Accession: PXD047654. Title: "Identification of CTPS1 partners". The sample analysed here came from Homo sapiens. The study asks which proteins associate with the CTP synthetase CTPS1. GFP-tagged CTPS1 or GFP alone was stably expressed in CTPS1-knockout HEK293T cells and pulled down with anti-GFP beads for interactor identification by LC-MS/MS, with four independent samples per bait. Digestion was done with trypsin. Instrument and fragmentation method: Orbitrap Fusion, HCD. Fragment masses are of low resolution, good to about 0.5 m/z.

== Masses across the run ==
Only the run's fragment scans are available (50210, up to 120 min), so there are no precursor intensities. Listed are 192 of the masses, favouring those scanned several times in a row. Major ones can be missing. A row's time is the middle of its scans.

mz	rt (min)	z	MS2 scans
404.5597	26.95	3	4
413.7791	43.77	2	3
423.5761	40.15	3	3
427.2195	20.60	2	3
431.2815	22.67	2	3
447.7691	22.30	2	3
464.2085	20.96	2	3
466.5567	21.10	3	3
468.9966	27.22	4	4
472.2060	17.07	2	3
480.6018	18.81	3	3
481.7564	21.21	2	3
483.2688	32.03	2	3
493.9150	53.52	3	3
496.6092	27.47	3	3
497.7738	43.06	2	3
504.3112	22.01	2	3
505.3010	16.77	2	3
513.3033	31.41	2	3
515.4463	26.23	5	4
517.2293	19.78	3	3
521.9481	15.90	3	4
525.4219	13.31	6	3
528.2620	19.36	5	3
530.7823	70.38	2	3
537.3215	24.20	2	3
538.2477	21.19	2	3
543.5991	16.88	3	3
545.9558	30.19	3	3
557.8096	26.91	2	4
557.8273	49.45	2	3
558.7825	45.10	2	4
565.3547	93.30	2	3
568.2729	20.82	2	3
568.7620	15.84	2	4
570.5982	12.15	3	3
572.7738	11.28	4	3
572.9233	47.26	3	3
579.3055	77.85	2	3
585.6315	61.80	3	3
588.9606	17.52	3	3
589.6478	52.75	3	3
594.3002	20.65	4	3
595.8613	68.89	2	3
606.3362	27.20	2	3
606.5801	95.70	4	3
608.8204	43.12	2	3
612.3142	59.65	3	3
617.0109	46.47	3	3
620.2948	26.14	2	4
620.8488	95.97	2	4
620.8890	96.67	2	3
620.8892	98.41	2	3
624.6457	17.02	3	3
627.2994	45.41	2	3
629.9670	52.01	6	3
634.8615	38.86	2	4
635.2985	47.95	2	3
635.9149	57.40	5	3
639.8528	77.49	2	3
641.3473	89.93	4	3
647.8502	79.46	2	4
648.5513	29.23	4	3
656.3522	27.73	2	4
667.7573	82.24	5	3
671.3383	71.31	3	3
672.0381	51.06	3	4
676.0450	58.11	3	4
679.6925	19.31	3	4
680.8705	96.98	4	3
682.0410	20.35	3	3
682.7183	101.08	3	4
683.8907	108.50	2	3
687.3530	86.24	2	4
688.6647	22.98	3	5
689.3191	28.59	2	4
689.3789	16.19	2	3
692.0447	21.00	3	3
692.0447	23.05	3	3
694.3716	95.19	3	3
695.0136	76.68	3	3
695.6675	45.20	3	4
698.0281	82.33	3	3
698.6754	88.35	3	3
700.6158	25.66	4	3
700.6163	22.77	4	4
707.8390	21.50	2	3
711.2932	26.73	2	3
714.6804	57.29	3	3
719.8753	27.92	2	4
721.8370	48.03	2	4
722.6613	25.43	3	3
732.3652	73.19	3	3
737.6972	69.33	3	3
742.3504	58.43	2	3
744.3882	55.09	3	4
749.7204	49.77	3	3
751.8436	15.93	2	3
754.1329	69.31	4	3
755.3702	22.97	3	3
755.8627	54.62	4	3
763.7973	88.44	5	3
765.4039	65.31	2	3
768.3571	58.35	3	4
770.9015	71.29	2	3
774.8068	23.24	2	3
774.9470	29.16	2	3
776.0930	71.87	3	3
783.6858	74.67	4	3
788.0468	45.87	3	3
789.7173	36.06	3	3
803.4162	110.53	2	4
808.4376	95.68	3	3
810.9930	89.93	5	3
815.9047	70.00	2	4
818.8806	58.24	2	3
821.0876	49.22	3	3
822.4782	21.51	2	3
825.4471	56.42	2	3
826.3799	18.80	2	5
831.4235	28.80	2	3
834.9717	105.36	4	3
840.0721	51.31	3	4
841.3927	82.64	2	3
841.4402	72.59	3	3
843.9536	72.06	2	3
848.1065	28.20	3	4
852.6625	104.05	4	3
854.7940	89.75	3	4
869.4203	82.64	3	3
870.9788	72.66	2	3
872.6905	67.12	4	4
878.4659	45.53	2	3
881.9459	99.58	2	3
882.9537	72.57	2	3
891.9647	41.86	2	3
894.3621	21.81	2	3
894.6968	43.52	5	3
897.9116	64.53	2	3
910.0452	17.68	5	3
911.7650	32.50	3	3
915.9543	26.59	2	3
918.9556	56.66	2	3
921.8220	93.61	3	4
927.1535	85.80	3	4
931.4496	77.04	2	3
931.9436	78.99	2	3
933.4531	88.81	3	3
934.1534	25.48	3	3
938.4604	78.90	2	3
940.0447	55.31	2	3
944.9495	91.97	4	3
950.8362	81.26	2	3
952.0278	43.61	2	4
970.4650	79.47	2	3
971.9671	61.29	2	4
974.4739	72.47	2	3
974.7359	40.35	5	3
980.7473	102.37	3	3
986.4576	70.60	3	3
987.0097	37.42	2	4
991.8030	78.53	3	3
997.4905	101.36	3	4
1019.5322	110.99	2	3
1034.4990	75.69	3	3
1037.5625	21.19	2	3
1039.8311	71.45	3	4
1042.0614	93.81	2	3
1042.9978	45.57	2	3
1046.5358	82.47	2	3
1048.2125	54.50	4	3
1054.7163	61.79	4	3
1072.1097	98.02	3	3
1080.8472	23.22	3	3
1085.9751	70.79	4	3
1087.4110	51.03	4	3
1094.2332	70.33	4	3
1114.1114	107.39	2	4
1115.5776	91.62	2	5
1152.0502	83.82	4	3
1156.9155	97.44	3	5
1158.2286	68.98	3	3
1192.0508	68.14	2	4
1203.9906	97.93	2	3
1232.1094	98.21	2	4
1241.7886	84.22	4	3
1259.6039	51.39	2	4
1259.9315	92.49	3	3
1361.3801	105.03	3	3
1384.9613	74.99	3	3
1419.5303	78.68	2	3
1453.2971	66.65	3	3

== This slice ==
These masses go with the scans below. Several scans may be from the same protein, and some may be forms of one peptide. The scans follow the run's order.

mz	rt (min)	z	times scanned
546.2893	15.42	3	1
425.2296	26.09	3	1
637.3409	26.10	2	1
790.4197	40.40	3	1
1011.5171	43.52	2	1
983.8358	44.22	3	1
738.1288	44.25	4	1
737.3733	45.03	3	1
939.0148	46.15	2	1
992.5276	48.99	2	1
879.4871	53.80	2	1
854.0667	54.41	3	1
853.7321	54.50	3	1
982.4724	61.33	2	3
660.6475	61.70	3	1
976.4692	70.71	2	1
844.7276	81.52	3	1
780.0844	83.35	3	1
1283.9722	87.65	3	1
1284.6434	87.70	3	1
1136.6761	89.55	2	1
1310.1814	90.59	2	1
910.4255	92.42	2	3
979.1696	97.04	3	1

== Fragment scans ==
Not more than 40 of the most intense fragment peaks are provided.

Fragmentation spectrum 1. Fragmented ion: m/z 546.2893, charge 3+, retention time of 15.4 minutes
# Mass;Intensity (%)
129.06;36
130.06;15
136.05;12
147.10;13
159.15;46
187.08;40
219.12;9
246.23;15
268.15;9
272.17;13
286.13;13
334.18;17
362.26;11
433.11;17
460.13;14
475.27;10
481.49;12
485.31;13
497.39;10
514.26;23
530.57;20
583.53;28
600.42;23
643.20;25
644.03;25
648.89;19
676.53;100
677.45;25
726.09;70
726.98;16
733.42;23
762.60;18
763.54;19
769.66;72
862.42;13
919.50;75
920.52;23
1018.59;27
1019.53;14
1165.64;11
Candidates, best first:
1. VSVGEFVGEGEGKSKK: 0.99
From: Double-stranded RNA-binding protein Staufen homolog 1 (STAU1, O95793)
Peak identities:
m/z 147.10: y1
m/z 362.26: y3
m/z 733.42: y7
m/z 862.42: y8
m/z 919.50: y9
m/z 460.13: y9^2
m/z 1018.59: y10
m/z 1165.64: y11
m/z 583.53: y11^2
m/z 726.09: y14^2
m/z 769.66: y15^2
m/z 187.08: b2
m/z 286.13: b3
m/z 481.49: b10^2
m/z 129.06: y1-H2O
m/z 268.15: b3-H2O
m/z 159.15: a2
m/z 676.53: y13^2 or y6
m/z 920.52: y9 M+1
m/z 1019.53: y10 M+1

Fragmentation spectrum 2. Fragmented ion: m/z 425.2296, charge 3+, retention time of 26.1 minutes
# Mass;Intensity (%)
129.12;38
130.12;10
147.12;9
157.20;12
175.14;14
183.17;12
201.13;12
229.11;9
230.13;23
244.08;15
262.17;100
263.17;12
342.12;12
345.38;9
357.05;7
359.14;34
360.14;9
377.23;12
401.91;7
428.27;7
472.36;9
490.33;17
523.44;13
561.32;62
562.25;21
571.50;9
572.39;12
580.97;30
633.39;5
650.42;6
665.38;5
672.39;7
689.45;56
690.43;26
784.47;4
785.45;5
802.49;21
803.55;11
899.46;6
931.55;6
Candidates, best first:
1. LDNEIKALDSR: 0.99
From: DNA repair protein RAD50 (RAD50, Q92878)
Peak identities:
m/z 175.14: y1
m/z 262.17: y2
m/z 377.23: y3
m/z 490.33: y4
m/z 561.32: y5
m/z 689.45: y6
m/z 345.38: y6^2
m/z 802.49: y7
m/z 401.91: y7^2
m/z 931.55: y8
m/z 523.44: y9^2
m/z 580.97: y10^2
m/z 229.11: b2
m/z 357.05: b6^2
m/z 784.47: b7
m/z 157.20: y1-H2O
m/z 244.08: y2-H2O
m/z 359.14: y3-H2O
m/z 672.39: y6-NH3
m/z 785.45: y7-NH3
m/z 201.13: a2
m/z 472.36: b4 or y4-H2O
m/z 562.25: y5 M+1
m/z 690.43: y6 M+1
m/z 803.55: y7 M+1

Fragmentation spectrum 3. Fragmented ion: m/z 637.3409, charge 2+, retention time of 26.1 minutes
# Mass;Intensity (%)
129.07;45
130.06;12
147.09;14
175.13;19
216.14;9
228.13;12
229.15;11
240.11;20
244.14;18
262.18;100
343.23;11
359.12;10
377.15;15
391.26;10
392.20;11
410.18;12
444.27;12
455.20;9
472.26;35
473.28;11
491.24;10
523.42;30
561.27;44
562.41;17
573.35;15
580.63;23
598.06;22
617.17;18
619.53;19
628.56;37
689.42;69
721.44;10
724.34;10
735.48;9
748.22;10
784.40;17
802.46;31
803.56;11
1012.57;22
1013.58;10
Same neutral mass as scan 2, in a different charge state and at about the same time. The peaks in common include that scan's b7, y1, y2, y3, y5, y6, y7 and y9^2.
Candidates, best first:
1. LDNEIKALDSR: 0.99
From: DNA repair protein RAD50 (RAD50, Q92878)
Peak identities:
m/z 175.13: y1
m/z 262.18: y2
m/z 377.15: y3
m/z 561.27: y5
m/z 689.42: y6
m/z 802.46: y7
m/z 523.42: y9^2
m/z 229.15: b2
m/z 343.23: b3
m/z 472.26: b4
m/z 784.40: b7
m/z 1012.57: b9
m/z 244.14: y2-H2O
m/z 359.12: y3-H2O
m/z 455.20: b4-NH3
m/z 444.27: a4
m/z 628.56: precursor-H2O^2
m/z 562.41: y5 M+1
m/z 803.56: y7 M+1
m/z 1013.58: b9 M+1

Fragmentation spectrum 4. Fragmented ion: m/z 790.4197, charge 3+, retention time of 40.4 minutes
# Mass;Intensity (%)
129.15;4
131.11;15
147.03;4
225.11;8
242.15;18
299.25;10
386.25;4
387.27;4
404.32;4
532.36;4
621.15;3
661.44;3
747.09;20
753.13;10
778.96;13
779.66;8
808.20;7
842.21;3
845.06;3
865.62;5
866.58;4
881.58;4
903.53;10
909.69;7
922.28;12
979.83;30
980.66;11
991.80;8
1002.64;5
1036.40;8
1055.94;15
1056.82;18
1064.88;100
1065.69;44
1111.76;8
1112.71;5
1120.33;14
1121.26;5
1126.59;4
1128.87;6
Candidates, best first:
1. LQGIDLDRTVQQVNQEKQEK: 0.99
From: DNA repair protein RAD50 (RAD50, Q92878)
Peak identities:
m/z 147.03: y1
m/z 404.32: y3
m/z 532.36: y4
m/z 661.44: y5
m/z 903.53: y7
m/z 1002.64: y8
m/z 808.20: y13^2
m/z 865.62: y14^2
m/z 922.28: y15^2
m/z 979.83: y16^2
m/z 1036.40: y17^2
m/z 1064.88: y18^2
m/z 1128.87: y19^2
m/z 753.13: y19^3
m/z 242.15: b2
m/z 299.25: b3
m/z 1111.76: b10
m/z 129.15: y1-H2O
m/z 386.25: y3-H2O
m/z 387.27: y3-NH3
m/z 225.11: b2-NH3
m/z 1055.94: y18-H2O^2 or y18-NH3^2

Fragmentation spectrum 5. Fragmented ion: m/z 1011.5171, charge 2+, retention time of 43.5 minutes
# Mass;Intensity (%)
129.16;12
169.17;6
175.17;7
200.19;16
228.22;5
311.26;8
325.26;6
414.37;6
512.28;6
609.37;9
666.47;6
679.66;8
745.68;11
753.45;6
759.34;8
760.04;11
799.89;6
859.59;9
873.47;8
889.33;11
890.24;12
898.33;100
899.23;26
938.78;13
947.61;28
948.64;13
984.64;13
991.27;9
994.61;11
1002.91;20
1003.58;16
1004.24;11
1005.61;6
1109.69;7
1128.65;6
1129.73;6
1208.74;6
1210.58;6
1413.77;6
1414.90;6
Candidates, best first:
1. NLPVNFEVARESGPPHMK: 0.99
From: Double-stranded RNA-binding protein Staufen homolog 1 (STAU1, O95793)
Peak identities:
m/z 512.28: y4
m/z 609.37: y5
m/z 666.47: y6
m/z 753.45: y7
m/z 1109.69: y10
m/z 1208.74: y11
m/z 799.89: y14^2
m/z 898.33: y16^2
m/z 228.22: b2
m/z 325.26: b3
m/z 984.64: b9
m/z 1413.77: b13
m/z 938.78: b17^2
m/z 129.16: y1-H2O
m/z 889.33: y16-H2O^2
m/z 200.19: a2
m/z 1002.91: precursor-H2O^2
m/z 1414.90: b13 M+1

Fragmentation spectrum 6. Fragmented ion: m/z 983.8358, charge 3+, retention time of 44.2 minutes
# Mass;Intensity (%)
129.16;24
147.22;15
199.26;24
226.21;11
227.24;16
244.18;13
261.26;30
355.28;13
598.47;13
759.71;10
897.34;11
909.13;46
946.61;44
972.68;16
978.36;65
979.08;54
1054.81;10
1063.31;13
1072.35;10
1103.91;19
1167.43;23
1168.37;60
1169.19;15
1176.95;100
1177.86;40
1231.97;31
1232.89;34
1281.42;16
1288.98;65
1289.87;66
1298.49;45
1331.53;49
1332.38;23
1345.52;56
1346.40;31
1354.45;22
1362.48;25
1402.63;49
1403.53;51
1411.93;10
Candidates, best first:
1. ILQNEPLPERLEVNGRESEEENLNK: 0.90
From: Double-stranded RNA-binding protein Staufen homolog 1 (STAU1, O95793)
Peak identities:
m/z 147.22: y1
m/z 261.26: y2
m/z 759.71: y13^2
m/z 1176.95: y20^2
m/z 1298.49: y22^2
m/z 1362.48: y23^2
m/z 946.61: y24^3
m/z 227.24: b2
m/z 355.28: b3
m/z 598.47: b5
m/z 1167.43: b20^2
m/z 1231.97: b21^2
m/z 1288.98: b22^2
m/z 1345.52: b23^2
m/z 897.34: b23^3
m/z 1402.63: b24^2
m/z 129.16: y1-H2O
m/z 244.18: y2-NH3
m/z 199.26: a2

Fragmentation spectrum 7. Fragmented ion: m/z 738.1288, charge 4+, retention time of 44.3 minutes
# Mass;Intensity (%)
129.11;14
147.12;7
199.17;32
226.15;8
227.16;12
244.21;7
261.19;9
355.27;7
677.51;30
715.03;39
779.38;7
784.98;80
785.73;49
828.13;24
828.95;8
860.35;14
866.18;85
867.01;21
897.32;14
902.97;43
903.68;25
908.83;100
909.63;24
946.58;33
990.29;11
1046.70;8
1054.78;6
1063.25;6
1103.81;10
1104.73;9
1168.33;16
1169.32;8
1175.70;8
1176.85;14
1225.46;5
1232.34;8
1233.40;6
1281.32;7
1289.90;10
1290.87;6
The same neutral mass as scan 6, at another charge and at about the same time. Recurring here: that scan's b2, b3, b23^3, y1, y2, y20^2 and y24^3.
Candidates, best first:
1. ILQNEPLPERLEVNGRESEEENLNK: 0.90
From: Double-stranded RNA-binding protein Staufen homolog 1 (STAU1, O95793)
Peak identities:
m/z 147.12: y1
m/z 261.19: y2
m/z 715.03: y18^3
m/z 1176.85: y20^2
m/z 784.98: y20^3
m/z 828.13: y21^3
m/z 866.18: y22^3
m/z 908.83: y23^3
m/z 946.58: y24^3
m/z 227.16: b2
m/z 355.27: b3
m/z 897.32: b23^3
m/z 129.11: y1-H2O
m/z 244.21: y2-NH3
m/z 199.17: a2

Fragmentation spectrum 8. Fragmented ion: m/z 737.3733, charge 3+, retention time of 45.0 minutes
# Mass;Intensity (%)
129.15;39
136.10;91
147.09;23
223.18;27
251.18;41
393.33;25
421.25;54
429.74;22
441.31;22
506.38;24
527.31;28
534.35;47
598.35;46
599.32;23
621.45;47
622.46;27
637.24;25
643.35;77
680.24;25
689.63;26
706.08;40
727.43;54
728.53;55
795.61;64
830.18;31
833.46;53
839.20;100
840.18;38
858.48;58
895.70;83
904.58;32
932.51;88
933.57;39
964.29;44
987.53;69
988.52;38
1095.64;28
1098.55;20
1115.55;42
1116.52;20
Candidates, best first:
1. GILHLSPDVYQEMEASRHK: 0.99
From: Double-stranded RNA-binding protein Staufen homolog 2 (STAU2, Q9NUL3)
Peak identities:
m/z 147.09: y1
m/z 527.31: y4
m/z 598.35: y5
m/z 727.43: y6
m/z 858.48: y7
m/z 429.74: y7^2
m/z 987.53: y8
m/z 1115.55: y9
m/z 689.63: y11^2
m/z 795.61: y13^2
m/z 839.20: y14^2
m/z 895.70: y15^2
m/z 421.25: b4
m/z 534.35: b5
m/z 621.45: b6
m/z 833.46: b8
m/z 932.51: b9
m/z 1095.64: b10
m/z 129.15: y1-H2O
m/z 1098.55: y9-NH3
m/z 393.33: a4
m/z 506.38: a5
m/z 643.35: y16^3 or b17^3
m/z 964.29: y16^2 or b17^2
m/z 136.10: Y immonium
m/z 599.32: y5 M+1
m/z 933.57: b9 M+1
m/z 988.52: y8 M+1
m/z 1116.52: y9 M+1

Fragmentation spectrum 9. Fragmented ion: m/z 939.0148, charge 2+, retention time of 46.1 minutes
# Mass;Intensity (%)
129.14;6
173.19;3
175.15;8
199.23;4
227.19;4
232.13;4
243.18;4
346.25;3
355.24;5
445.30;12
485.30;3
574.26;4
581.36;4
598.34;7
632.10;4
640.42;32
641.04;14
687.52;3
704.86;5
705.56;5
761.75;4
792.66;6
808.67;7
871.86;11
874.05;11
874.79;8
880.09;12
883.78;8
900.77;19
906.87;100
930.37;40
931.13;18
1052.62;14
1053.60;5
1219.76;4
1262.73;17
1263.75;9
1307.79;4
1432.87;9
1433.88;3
Relative to scan 6, the neutral mass is about 1072.47 Da lighter. Recurring here: that scan's b2, b3 and b5. Shifted by that mass, divided by the ion's charge: scan 6's y20^2 to 640.42 (y11^2 here).
Candidates, best first:
1. ILQNEPLPERLEVNGR: 0.99
From: Double-stranded RNA-binding protein Staufen homolog 1 (STAU1, O95793)
Peak identities:
m/z 175.15: y1
m/z 232.13: y2
m/z 346.25: y3
m/z 445.30: y4
m/z 574.26: y5
m/z 687.52: y6
m/z 640.42: y11^2
m/z 704.86: y12^2
m/z 227.19: b2
m/z 355.24: b3
m/z 598.34: b5
m/z 808.67: b7
m/z 1432.87: b12
m/z 1052.62: y9-NH3
m/z 1262.73: y11-NH3
m/z 581.36: b5-NH3
m/z 199.23: a2
m/z 930.37: precursor-H2O^2
m/z 1053.60: y9-NH3 M+1
m/z 1263.75: y11-NH3 M+1
m/z 1433.88: b12 M+1

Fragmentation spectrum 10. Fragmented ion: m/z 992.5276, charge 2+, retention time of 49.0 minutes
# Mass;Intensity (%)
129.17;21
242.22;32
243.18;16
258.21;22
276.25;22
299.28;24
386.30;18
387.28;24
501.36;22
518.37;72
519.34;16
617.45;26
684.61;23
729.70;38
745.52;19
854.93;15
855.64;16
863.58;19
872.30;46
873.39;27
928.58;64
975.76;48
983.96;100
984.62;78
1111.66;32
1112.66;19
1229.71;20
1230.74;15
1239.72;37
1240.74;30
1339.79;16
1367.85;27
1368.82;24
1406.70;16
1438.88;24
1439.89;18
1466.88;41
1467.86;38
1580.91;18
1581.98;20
Compared with scan 4, the neutral mass is about 385.20 Da lighter. The peaks in common include scan 4's b2, b3 and b10. Moved by the same mass, divided by the ion's charge: that scan's y5 to 276.25 (y2 here), y7 to 518.37 (y4 here), y8 to 617.45 (y5 here), y15^2 to 729.70 (y12^2 here), y18^2 to 872.30 (y15^2 here).
Candidates, best first:
1. LQGIDLDRTVQQVNQEK: 0.99
From: DNA repair protein RAD50 (RAD50, Q92878)
Peak identities:
m/z 276.25: y2
m/z 518.37: y4
m/z 617.45: y5
m/z 745.52: y6
m/z 1229.71: y10
m/z 729.70: y12^2
m/z 872.30: y15^2
m/z 242.22: b2
m/z 299.28: b3
m/z 1111.66: b10
m/z 1239.72: b11
m/z 1367.85: b12
m/z 684.61: b12^2
m/z 1466.88: b13
m/z 1580.91: b14
m/z 129.17: y1-H2O
m/z 258.21: y2-H2O
m/z 386.30: y3-H2O
m/z 387.28: y3-NH3
m/z 501.36: y4-NH3
m/z 1339.79: a12
m/z 1438.88: a13
m/z 983.96: precursor-H2O^2
m/z 519.34: y4 M+1
m/z 1112.66: b10 M+1
m/z 1230.74: y10 M+1
m/z 1240.74: b11 M+1
m/z 1368.82: b12 M+1
m/z 1467.86: b13 M+1
m/z 1581.98: b14 M+1

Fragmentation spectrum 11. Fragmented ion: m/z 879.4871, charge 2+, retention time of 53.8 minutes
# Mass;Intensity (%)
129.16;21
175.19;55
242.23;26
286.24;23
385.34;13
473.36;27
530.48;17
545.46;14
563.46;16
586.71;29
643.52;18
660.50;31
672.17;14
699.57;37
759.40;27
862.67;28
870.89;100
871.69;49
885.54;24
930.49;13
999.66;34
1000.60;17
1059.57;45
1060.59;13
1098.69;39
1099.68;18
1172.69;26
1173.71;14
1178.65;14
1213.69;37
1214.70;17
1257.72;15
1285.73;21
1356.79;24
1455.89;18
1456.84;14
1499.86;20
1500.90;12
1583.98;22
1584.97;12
Candidates, best first:
1. LQFRDVNGELIAVQR: 0.99
From: DNA repair protein RAD50 (RAD50, Q92878)
Peak identities:
m/z 175.19: y1
m/z 473.36: y4
m/z 699.57: y6
m/z 885.54: y8
m/z 999.66: y9
m/z 1098.69: y10
m/z 1213.69: y11
m/z 242.23: b2
m/z 545.46: b4
m/z 660.50: b5
m/z 759.40: b6
m/z 930.49: b8
m/z 1059.57: b9
m/z 530.48: b9^2
m/z 1172.69: b10
m/z 1285.73: b11
m/z 1356.79: b12
m/z 1455.89: b13
m/z 1583.98: b14
m/z 286.24: y2-NH3
m/z 385.34: y3-NH3
m/z 1499.86: y13-NH3
m/z 1257.72: a11
m/z 643.52: b11^2 or b5-NH3
m/z 870.89: precursor-H2O^2
m/z 1000.60: y9 M+1
m/z 1060.59: b9 M+1
m/z 1099.68: y10 M+1
m/z 1173.71: b10 M+1
m/z 1214.70: y11 M+1
m/z 1456.84: b13 M+1
m/z 1500.90: y13-NH3 M+1
m/z 1584.97: b14 M+1

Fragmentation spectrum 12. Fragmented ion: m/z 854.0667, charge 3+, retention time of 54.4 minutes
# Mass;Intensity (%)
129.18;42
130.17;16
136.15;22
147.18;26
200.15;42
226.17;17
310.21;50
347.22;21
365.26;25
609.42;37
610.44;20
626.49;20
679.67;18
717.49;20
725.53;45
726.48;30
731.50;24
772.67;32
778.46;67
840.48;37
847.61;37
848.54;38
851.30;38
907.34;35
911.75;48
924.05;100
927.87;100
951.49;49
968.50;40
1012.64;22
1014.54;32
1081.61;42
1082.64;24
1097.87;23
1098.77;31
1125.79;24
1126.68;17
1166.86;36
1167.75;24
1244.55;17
Candidates, best first:
1. NIHGYMKDIENYIQDGKDDYK at M+1: 0.99
From: DNA repair protein RAD50 (RAD50, Q92878)
Peak identities:
m/z 147.18: y1
m/z 310.21: y2
m/z 725.53: y6
m/z 840.48: y7
m/z 968.50: y8
m/z 1081.61: y9
m/z 1244.55: y10
m/z 679.67: y11^2
m/z 1097.87: y18^2
m/z 1166.86: y19^2
m/z 778.46: y19^3
m/z 365.26: b3
m/z 1125.79: b19^2
m/z 129.18: y1-H2O
m/z 951.49: y8-NH3
m/z 347.22: b3-H2O
m/z 200.15: a2
m/z 136.15: Y immonium
m/z 1082.64: y9 M+1

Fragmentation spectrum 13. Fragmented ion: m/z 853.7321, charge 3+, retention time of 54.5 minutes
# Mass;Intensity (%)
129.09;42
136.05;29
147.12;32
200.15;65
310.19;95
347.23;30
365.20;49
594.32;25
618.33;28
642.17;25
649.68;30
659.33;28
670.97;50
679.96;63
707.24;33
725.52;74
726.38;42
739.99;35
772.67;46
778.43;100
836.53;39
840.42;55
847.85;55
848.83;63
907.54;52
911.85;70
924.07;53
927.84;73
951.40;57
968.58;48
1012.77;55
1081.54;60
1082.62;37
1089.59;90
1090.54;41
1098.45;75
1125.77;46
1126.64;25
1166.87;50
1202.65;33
Candidates, best first:
1. NIHGYMKDIENYIQDGKDDYK: 0.90
From: DNA repair protein RAD50 (RAD50, Q92878)
Peak identities:
m/z 147.12: y1
m/z 310.19: y2
m/z 725.52: y6
m/z 840.42: y7
m/z 968.58: y8
m/z 1081.54: y9
m/z 679.96: y11^2
m/z 659.33: y16^3
m/z 1098.45: y18^2
m/z 1166.87: y19^2
m/z 778.43: y19^3
m/z 365.20: b3
m/z 739.99: b12^2
m/z 1125.77: b19^2
m/z 129.09: y1-H2O
m/z 347.23: b3-H2O
m/z 200.15: a2
m/z 649.68: b11-H2O^2 or b11-NH3^2
m/z 847.85: precursor-H2O^3
m/z 136.05: Y immonium
m/z 726.38: y6 M+1
m/z 1082.62: y9 M+1

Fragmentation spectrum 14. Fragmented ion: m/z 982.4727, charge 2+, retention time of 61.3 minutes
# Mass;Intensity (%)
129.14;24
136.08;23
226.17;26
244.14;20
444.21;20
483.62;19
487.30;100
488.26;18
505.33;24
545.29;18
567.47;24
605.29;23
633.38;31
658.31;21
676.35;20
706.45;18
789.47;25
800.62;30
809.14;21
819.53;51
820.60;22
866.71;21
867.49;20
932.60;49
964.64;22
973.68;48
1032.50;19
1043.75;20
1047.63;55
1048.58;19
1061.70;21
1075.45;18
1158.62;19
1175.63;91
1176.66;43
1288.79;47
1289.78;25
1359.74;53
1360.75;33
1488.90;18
Candidates, best first:
1. MTDQEAIQDLWQW(ox)RK: 0.75
From: Nucleophosmin (NPM1, P06748), if the peptide is right
Peak identities:
m/z 505.33: y3
m/z 633.38: y4
m/z 819.53: y5
m/z 932.60: y6
m/z 1047.63: y7
m/z 1175.63: y8
m/z 1288.79: y9
m/z 1359.74: y10
m/z 1488.90: y11
m/z 809.14: y12^2
m/z 866.71: y13^2
m/z 605.29: b5
m/z 676.35: b6
m/z 789.47: b7
m/z 1032.50: b9
m/z 129.14: y1-H2O
m/z 487.30: y3-H2O
m/z 1158.62: y8-NH3
m/z 658.31: b6-H2O
m/z 973.68: precursor-H2O^2
m/z 488.26: y3-H2O M+1
m/z 820.60: y5 M+1
m/z 1048.58: y7 M+1
m/z 1176.66: y8 M+1
m/z 1289.78: y9 M+1
m/z 1360.75: y10 M+1

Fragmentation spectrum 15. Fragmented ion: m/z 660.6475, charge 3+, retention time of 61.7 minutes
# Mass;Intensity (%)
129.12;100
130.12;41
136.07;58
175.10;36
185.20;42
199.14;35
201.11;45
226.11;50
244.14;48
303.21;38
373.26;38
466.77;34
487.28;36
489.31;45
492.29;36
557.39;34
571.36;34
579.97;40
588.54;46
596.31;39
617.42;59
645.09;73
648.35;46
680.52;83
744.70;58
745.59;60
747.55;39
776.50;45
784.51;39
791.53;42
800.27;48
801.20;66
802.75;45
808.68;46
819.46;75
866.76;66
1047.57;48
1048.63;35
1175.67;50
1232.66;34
Candidates, best first:
1. M(ox)TDQEAIQDLW(ox)QWRK: 0.90
From: Nucleophosmin (NPM1, P06748)
Peak identities:
m/z 303.21: y2
m/z 489.31: y3
m/z 617.42: y4
m/z 819.46: y5
m/z 1047.57: y7
m/z 1175.67: y8
m/z 588.54: y8^2
m/z 645.09: y9^2
m/z 680.52: y10^2
m/z 866.76: y13^2
m/z 492.29: b4
m/z 129.12: y1-H2O
m/z 1048.63: y7 M+1

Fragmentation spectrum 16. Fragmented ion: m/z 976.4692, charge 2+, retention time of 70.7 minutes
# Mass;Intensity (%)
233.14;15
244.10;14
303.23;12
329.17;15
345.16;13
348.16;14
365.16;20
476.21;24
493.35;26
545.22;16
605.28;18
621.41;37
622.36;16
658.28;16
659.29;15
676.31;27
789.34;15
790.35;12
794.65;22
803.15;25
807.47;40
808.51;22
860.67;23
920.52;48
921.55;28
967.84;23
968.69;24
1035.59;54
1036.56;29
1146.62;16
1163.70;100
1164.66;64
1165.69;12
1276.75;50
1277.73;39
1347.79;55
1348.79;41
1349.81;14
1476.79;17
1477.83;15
Candidates, best first:
1. MTDQEAIQDLWQW(kyn)RK: 0.90
From: Nucleophosmin (NPM1, P06748)
Peak identities:
m/z 303.23: y2
m/z 493.35: y3
m/z 621.41: y4
m/z 807.47: y5
m/z 920.52: y6
m/z 1035.59: y7
m/z 1163.70: y8
m/z 1276.75: y9
m/z 1347.79: y10
m/z 1476.79: y11
m/z 803.15: y12^2
m/z 860.67: y13^2
m/z 233.14: b2
m/z 348.16: b3
m/z 476.21: b4
m/z 605.28: b5
m/z 676.31: b6
m/z 789.34: b7
m/z 1146.62: y8-NH3
m/z 658.28: b6-H2O
m/z 967.84: precursor-H2O^2
m/z 622.36: y4 M+1
m/z 808.51: y5 M+1
m/z 921.55: y6 M+1
m/z 1036.56: y7 M+1
m/z 1164.66: y8 M+1
m/z 1277.73: y9 M+1
m/z 1348.79: y10 M+1
m/z 1477.83: y11 M+1

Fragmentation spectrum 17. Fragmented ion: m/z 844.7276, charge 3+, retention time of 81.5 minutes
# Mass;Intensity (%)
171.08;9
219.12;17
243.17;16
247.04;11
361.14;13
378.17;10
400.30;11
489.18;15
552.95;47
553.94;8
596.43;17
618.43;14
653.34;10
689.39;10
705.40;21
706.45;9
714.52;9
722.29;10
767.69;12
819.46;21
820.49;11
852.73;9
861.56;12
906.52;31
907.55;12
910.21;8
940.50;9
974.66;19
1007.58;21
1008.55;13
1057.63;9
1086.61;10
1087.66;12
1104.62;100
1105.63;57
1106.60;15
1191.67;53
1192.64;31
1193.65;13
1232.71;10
Candidates, best first:
1. DMNQPSSSFFSISPTSNSSATIAR: 0.90
From: Double-stranded RNA-binding protein Staufen homolog 2 (STAU2, Q9NUL3)
Peak identities:
m/z 618.43: y6
m/z 705.40: y7
m/z 819.46: y8
m/z 906.52: y9
m/z 1007.58: y10
m/z 1104.62: y11
m/z 552.95: y11^2
m/z 1191.67: y12
m/z 596.43: y12^2
m/z 653.34: y13^2
m/z 247.04: b2
m/z 361.14: b3
m/z 489.18: b4
m/z 1087.66: b21^2
m/z 219.12: a2
m/z 1086.61: y21^2 or y11-H2O
m/z 706.45: y7 M+1
m/z 820.49: y8 M+1
m/z 907.55: y9 M+1
m/z 1008.55: y10 M+1
m/z 1105.63: y11 M+1
m/z 1192.64: y12 M+1

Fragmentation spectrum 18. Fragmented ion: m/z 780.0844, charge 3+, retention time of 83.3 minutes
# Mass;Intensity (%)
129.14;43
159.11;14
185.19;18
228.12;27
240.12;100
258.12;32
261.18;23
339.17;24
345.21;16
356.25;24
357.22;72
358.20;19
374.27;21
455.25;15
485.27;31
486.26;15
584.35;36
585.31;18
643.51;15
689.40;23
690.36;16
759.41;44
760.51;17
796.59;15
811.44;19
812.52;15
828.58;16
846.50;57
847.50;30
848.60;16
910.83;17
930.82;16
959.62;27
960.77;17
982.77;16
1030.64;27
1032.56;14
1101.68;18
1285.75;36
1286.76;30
Candidates, best first:
1. (ac)-SQVQVQVQNPSAALSGSQILNK: 0.99
From: Double-stranded RNA-binding protein Staufen homolog 1 (STAU1, O95793)
Peak identities:
m/z 261.18: y2
m/z 374.27: y3
m/z 759.41: y7
m/z 846.50: y8
m/z 959.62: y9
m/z 1030.64: y10
m/z 1101.68: y11
m/z 1285.75: y13
m/z 643.51: y13^2
m/z 258.12: b2
m/z 357.22: b3
m/z 485.27: b4
m/z 584.35: b5
m/z 811.44: b7
m/z 129.14: y1-H2O
m/z 356.25: y3-H2O
m/z 828.58: y8-H2O
m/z 240.12: b2-H2O
m/z 339.17: b3-H2O
m/z 982.77: y19-H2O^2 or b19^2
m/z 1032.56: y20-NH3^2 or y20-H2O^2
m/z 358.20: b3 M+1
m/z 585.31: b5 M+1
m/z 760.51: y7 M+1
m/z 847.50: y8 M+1
m/z 960.77: y9 M+1
m/z 1286.76: y13 M+1

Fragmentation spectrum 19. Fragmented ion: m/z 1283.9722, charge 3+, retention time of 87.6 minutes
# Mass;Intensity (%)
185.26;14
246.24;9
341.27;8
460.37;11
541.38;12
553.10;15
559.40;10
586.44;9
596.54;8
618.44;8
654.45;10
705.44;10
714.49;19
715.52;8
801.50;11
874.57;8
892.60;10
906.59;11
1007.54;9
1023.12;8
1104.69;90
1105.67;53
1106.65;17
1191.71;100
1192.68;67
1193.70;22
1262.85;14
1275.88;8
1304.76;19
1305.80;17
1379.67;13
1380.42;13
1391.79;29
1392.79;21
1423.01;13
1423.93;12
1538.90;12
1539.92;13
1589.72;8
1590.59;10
Candidates, best first:
1. VISGTTLGYLSPKDMNQPSSSFFSISPTSNSSATIAR at M+1: 0.30
2. VISGTTLGYLSPKDMN(deam)QPSSSFFSISPTSNSSATIAR: 0.25
3. VISGTTLGYLSPKDMNQ(deam)PSSSFFSISPTSNSSATIAR: 0.15
From: Double-stranded RNA-binding protein Staufen homolog 2 (STAU2, Q9NUL3), if the peptide is right
Peak identities for the leading candidate:
m/z 246.24: y2
m/z 460.37: y4
m/z 618.44: y6
m/z 705.44: y7
m/z 906.59: y9
m/z 1007.54: y10
m/z 1104.69: y11
m/z 553.10: y11^2
m/z 1191.71: y12
m/z 596.54: y12^2
m/z 1304.76: y13
m/z 1391.79: y14
m/z 1538.90: y15
m/z 1423.01: y27^2
m/z 1589.72: y30^2
m/z 559.40: b6
m/z 892.60: b9
m/z 341.27: y3-H2O
m/z 801.50: y8-H2O
m/z 541.38: b6-H2O
m/z 654.45: b7-H2O
m/z 874.57: b9-H2O
m/z 185.26: a2
m/z 1105.67: y11 M+1
m/z 1192.68: y12 M+1
m/z 1305.80: y13 M+1
m/z 1392.79: y14 M+1
m/z 1539.92: y15 M+1

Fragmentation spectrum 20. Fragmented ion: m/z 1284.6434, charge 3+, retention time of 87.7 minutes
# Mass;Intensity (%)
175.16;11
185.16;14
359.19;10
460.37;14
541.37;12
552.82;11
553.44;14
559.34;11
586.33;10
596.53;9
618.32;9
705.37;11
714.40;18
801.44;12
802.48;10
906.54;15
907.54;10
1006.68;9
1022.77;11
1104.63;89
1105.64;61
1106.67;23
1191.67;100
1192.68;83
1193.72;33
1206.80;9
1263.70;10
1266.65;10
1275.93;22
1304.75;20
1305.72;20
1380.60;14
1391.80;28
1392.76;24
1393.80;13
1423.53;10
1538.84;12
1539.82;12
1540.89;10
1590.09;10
Candidates, best first:
1. VISGTTLGYLSPKDMNQPSSSFFSISPTSNSSATIAR at M+3: 0.90
From: Double-stranded RNA-binding protein Staufen homolog 2 (STAU2, Q9NUL3)
Peak identities:
m/z 175.16: y1
m/z 359.19: y3
m/z 460.37: y4
m/z 618.32: y6
m/z 705.37: y7
m/z 906.54: y9
m/z 1104.63: y11
m/z 552.82: y11^2
m/z 1191.67: y12
m/z 596.53: y12^2
m/z 1304.75: y13
m/z 1391.80: y14
m/z 1538.84: y15
m/z 1022.77: y20^2
m/z 1266.65: y24^2
m/z 559.34: b6
m/z 801.44: y8-H2O
m/z 541.37: b6-H2O
m/z 185.16: a2
m/z 907.54: y9 M+1
m/z 1105.64: y11 M+1
m/z 1192.68: y12 M+1
m/z 1305.72: y13 M+1
m/z 1392.76: y14 M+1
m/z 1539.82: y15 M+1

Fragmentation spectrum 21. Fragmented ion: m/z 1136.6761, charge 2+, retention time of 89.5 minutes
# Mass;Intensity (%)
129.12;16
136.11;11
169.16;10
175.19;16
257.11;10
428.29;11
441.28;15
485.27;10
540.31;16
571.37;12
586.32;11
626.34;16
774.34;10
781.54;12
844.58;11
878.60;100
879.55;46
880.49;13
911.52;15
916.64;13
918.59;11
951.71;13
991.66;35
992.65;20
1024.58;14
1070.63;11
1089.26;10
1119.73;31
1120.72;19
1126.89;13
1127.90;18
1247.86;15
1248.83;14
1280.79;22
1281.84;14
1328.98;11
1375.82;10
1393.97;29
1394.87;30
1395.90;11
Candidates, best first:
1. NAAIAVLEELKKLPPLPAVER at M+1: 0.99
From: Double-stranded RNA-binding protein Staufen homolog 1 (STAU1, O95793)
Peak identities:
m/z 175.19: y1
m/z 571.37: y5
m/z 781.54: y7
m/z 878.60: y8
m/z 991.66: y9
m/z 1119.73: y10
m/z 1247.86: y11
m/z 951.71: y17^2
m/z 257.11: b3
m/z 441.28: b5
m/z 540.31: b6
m/z 911.52: b9
m/z 1024.58: b10
m/z 1280.79: b12
m/z 1393.97: b13
m/z 169.16: b2-NH3
m/z 1375.82: b13-H2O
m/z 879.55: y8 M+1
m/z 992.65: y9 M+1
m/z 1120.72: y10 M+1
m/z 1248.83: y11 M+1
m/z 1281.84: b12 M+1
m/z 1394.87: b13 M+1

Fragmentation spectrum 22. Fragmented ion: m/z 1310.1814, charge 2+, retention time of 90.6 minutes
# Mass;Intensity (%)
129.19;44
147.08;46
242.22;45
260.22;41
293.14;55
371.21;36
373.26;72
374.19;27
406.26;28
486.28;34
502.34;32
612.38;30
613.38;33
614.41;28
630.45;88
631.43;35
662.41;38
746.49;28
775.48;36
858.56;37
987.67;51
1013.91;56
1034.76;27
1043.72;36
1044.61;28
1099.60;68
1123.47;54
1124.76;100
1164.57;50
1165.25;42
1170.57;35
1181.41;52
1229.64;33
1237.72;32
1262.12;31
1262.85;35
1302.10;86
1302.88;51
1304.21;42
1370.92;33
Candidates, best first:
1. YELQQLEGSSDRILELDQELIK: 0.99
From: DNA repair protein RAD50 (RAD50, Q92878)
Peak identities:
m/z 147.08: y1
m/z 260.22: y2
m/z 373.26: y3
m/z 502.34: y4
m/z 630.45: y5
m/z 858.56: y7
m/z 987.67: y8
m/z 1043.72: y18^2
m/z 293.14: b2
m/z 406.26: b3
m/z 662.41: b5
m/z 775.48: b6
m/z 129.19: y1-H2O
m/z 242.22: y2-H2O
m/z 1034.76: y18-H2O^2
m/z 631.43: y5 M+1

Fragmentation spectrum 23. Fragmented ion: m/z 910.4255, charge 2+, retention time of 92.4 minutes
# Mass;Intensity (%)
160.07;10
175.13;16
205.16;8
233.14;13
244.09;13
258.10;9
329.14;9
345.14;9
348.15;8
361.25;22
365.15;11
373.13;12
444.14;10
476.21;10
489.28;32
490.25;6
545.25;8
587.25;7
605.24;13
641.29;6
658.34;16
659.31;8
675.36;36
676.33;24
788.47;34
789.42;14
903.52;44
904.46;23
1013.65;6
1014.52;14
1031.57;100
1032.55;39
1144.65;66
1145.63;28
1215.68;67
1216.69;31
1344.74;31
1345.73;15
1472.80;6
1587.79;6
Against scan 16, this peptide measures about 132.09 Da lighter. The peaks in common include scan 16's b2, b3, b4, b5, b6 and b7. Moved by the same mass: that scan's y3 to 361.25 (y2 here), y4 to 489.28 (y3 here), y5 to 675.36 (y4 here), y6 to 788.47 (y5 here), y7 to 903.52 (y6 here).
Candidates, best first:
1. MTDQEAIQDLWQWR: 0.99
From: Nucleophosmin (NPM1, P06748)
Peak identities:
m/z 175.13: y1
m/z 361.25: y2
m/z 489.28: y3
m/z 675.36: y4
m/z 788.47: y5
m/z 903.52: y6
m/z 1031.57: y7
m/z 1144.65: y8
m/z 1215.68: y9
m/z 1344.74: y10
m/z 1472.80: y11
m/z 1587.79: y12
m/z 233.14: b2
m/z 348.15: b3
m/z 476.21: b4
m/z 605.24: b5
m/z 676.33: b6
m/z 789.42: b7
m/z 1013.65: y7-H2O
m/z 587.25: b5-H2O
m/z 205.16: a2
m/z 658.34: b6-H2O or y4-NH3
m/z 1014.52: b9-H2O or y7-NH3
m/z 490.25: y3 M+1
m/z 904.46: y6 M+1
m/z 1216.69: y9 M+1
m/z 1345.73: y10 M+1

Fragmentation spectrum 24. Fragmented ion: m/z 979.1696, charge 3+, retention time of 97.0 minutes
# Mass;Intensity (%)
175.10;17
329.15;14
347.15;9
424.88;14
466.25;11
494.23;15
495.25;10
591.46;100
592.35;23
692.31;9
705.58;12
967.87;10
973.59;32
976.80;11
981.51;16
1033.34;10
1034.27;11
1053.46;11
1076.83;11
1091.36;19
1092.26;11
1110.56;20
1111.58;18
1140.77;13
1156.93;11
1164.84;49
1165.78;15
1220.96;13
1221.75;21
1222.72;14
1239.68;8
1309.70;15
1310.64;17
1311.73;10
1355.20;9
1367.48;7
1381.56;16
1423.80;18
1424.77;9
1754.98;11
Candidates, best first:
1. ARDSLIQSLATQLELDGFERGPFSER: 0.90
From: DNA repair protein RAD50 (RAD50, Q92878)
Peak identities:
m/z 175.10: y1
m/z 692.31: y6
m/z 424.88: y7^2
m/z 591.46: y10^2
m/z 705.58: y12^2
m/z 976.80: y17^2
m/z 1033.34: y18^2
m/z 1076.83: y19^2
m/z 1140.77: y20^2
m/z 329.15: b6^2
m/z 1754.98: b16
m/z 1381.56: b25^2
m/z 1423.80: y25-H2O^2
m/z 973.59: precursor-H2O^3

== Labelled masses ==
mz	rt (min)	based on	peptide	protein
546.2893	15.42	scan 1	VSVGEFVGEGEGKSKK	STAU1
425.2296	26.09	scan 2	LDNEIKALDSR	RAD50
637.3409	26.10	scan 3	LDNEIKALDSR	RAD50
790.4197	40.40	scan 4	LQGIDLDRTVQQVNQEKQEK	RAD50
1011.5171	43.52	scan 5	NLPVNFEVARESGPPHMK	STAU1
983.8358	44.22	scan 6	ILQNEPLPERLEVNGRESEEENLNK	STAU1
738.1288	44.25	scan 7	ILQNEPLPERLEVNGRESEEENLNK	STAU1
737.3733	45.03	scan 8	GILHLSPDVYQEMEASRHK	STAU2
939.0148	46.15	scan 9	ILQNEPLPERLEVNGR	STAU1
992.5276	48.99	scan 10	LQGIDLDRTVQQVNQEK	RAD50
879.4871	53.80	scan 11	LQFRDVNGELIAVQR	RAD50
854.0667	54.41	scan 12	NIHGYMKDIENYIQDGKDDYK at M+1	RAD50
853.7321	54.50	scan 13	NIHGYMKDIENYIQDGKDDYK	RAD50
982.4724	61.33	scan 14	MTDQEAIQDLWQW(ox)RK (uncertain)	NPM1, if the peptide is right
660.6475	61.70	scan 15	M(ox)TDQEAIQDLW(ox)QWRK	NPM1
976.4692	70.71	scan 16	MTDQEAIQDLWQW(kyn)RK	NPM1
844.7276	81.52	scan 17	DMNQPSSSFFSISPTSNSSATIAR	STAU2
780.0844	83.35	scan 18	(ac)-SQVQVQVQNPSAALSGSQILNK	STAU1
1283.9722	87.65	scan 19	VISGTTLGYLSPKDMNQPSSSFFSISPTSNSSATIAR at M+1 (only a guess)	STAU2, if the peptide is right
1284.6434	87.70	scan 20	VISGTTLGYLSPKDMNQPSSSFFSISPTSNSSATIAR at M+3	STAU2
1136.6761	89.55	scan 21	NAAIAVLEELKKLPPLPAVER at M+1	STAU1
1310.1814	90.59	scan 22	YELQQLEGSSDRILELDQELIK	RAD50
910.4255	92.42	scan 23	MTDQEAIQDLWQWR	NPM1
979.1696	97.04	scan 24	ARDSLIQSLATQLELDGFERGPFSER	RAD50

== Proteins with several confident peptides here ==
- Scans 1, 5, 6, 7, 9, 18 and 21: 6 peptides of Double-stranded RNA-binding protein Staufen homolog 1 (STAU1, O95793). These scans cover residues 2-23, 159-183, 197-214, 220-235 and 240-260 of its 577 residues.
- Scans 2, 3, 4, 10, 11, 12, 13, 22 and 24: 7 peptides of DNA repair protein RAD50 (RAD50, Q92878). These scans cover residues 84-98, 268-278, 366-391, 462-483, 816-835 and 953-973 of its 1312 residues.
- Scans 8, 17 and 20: 3 peptides of Double-stranded RNA-binding protein Staufen homolog 2 (STAU2, Q9NUL3). These scans cover residues 411-466 of its 570 residues. Scan 19 may belong here too.
- Scans 15, 16 and 23: 2 peptides of Nucleophosmin (NPM1, P06748). These scans cover residues 278-292 of its 294 residues. Scan 14 may belong here too.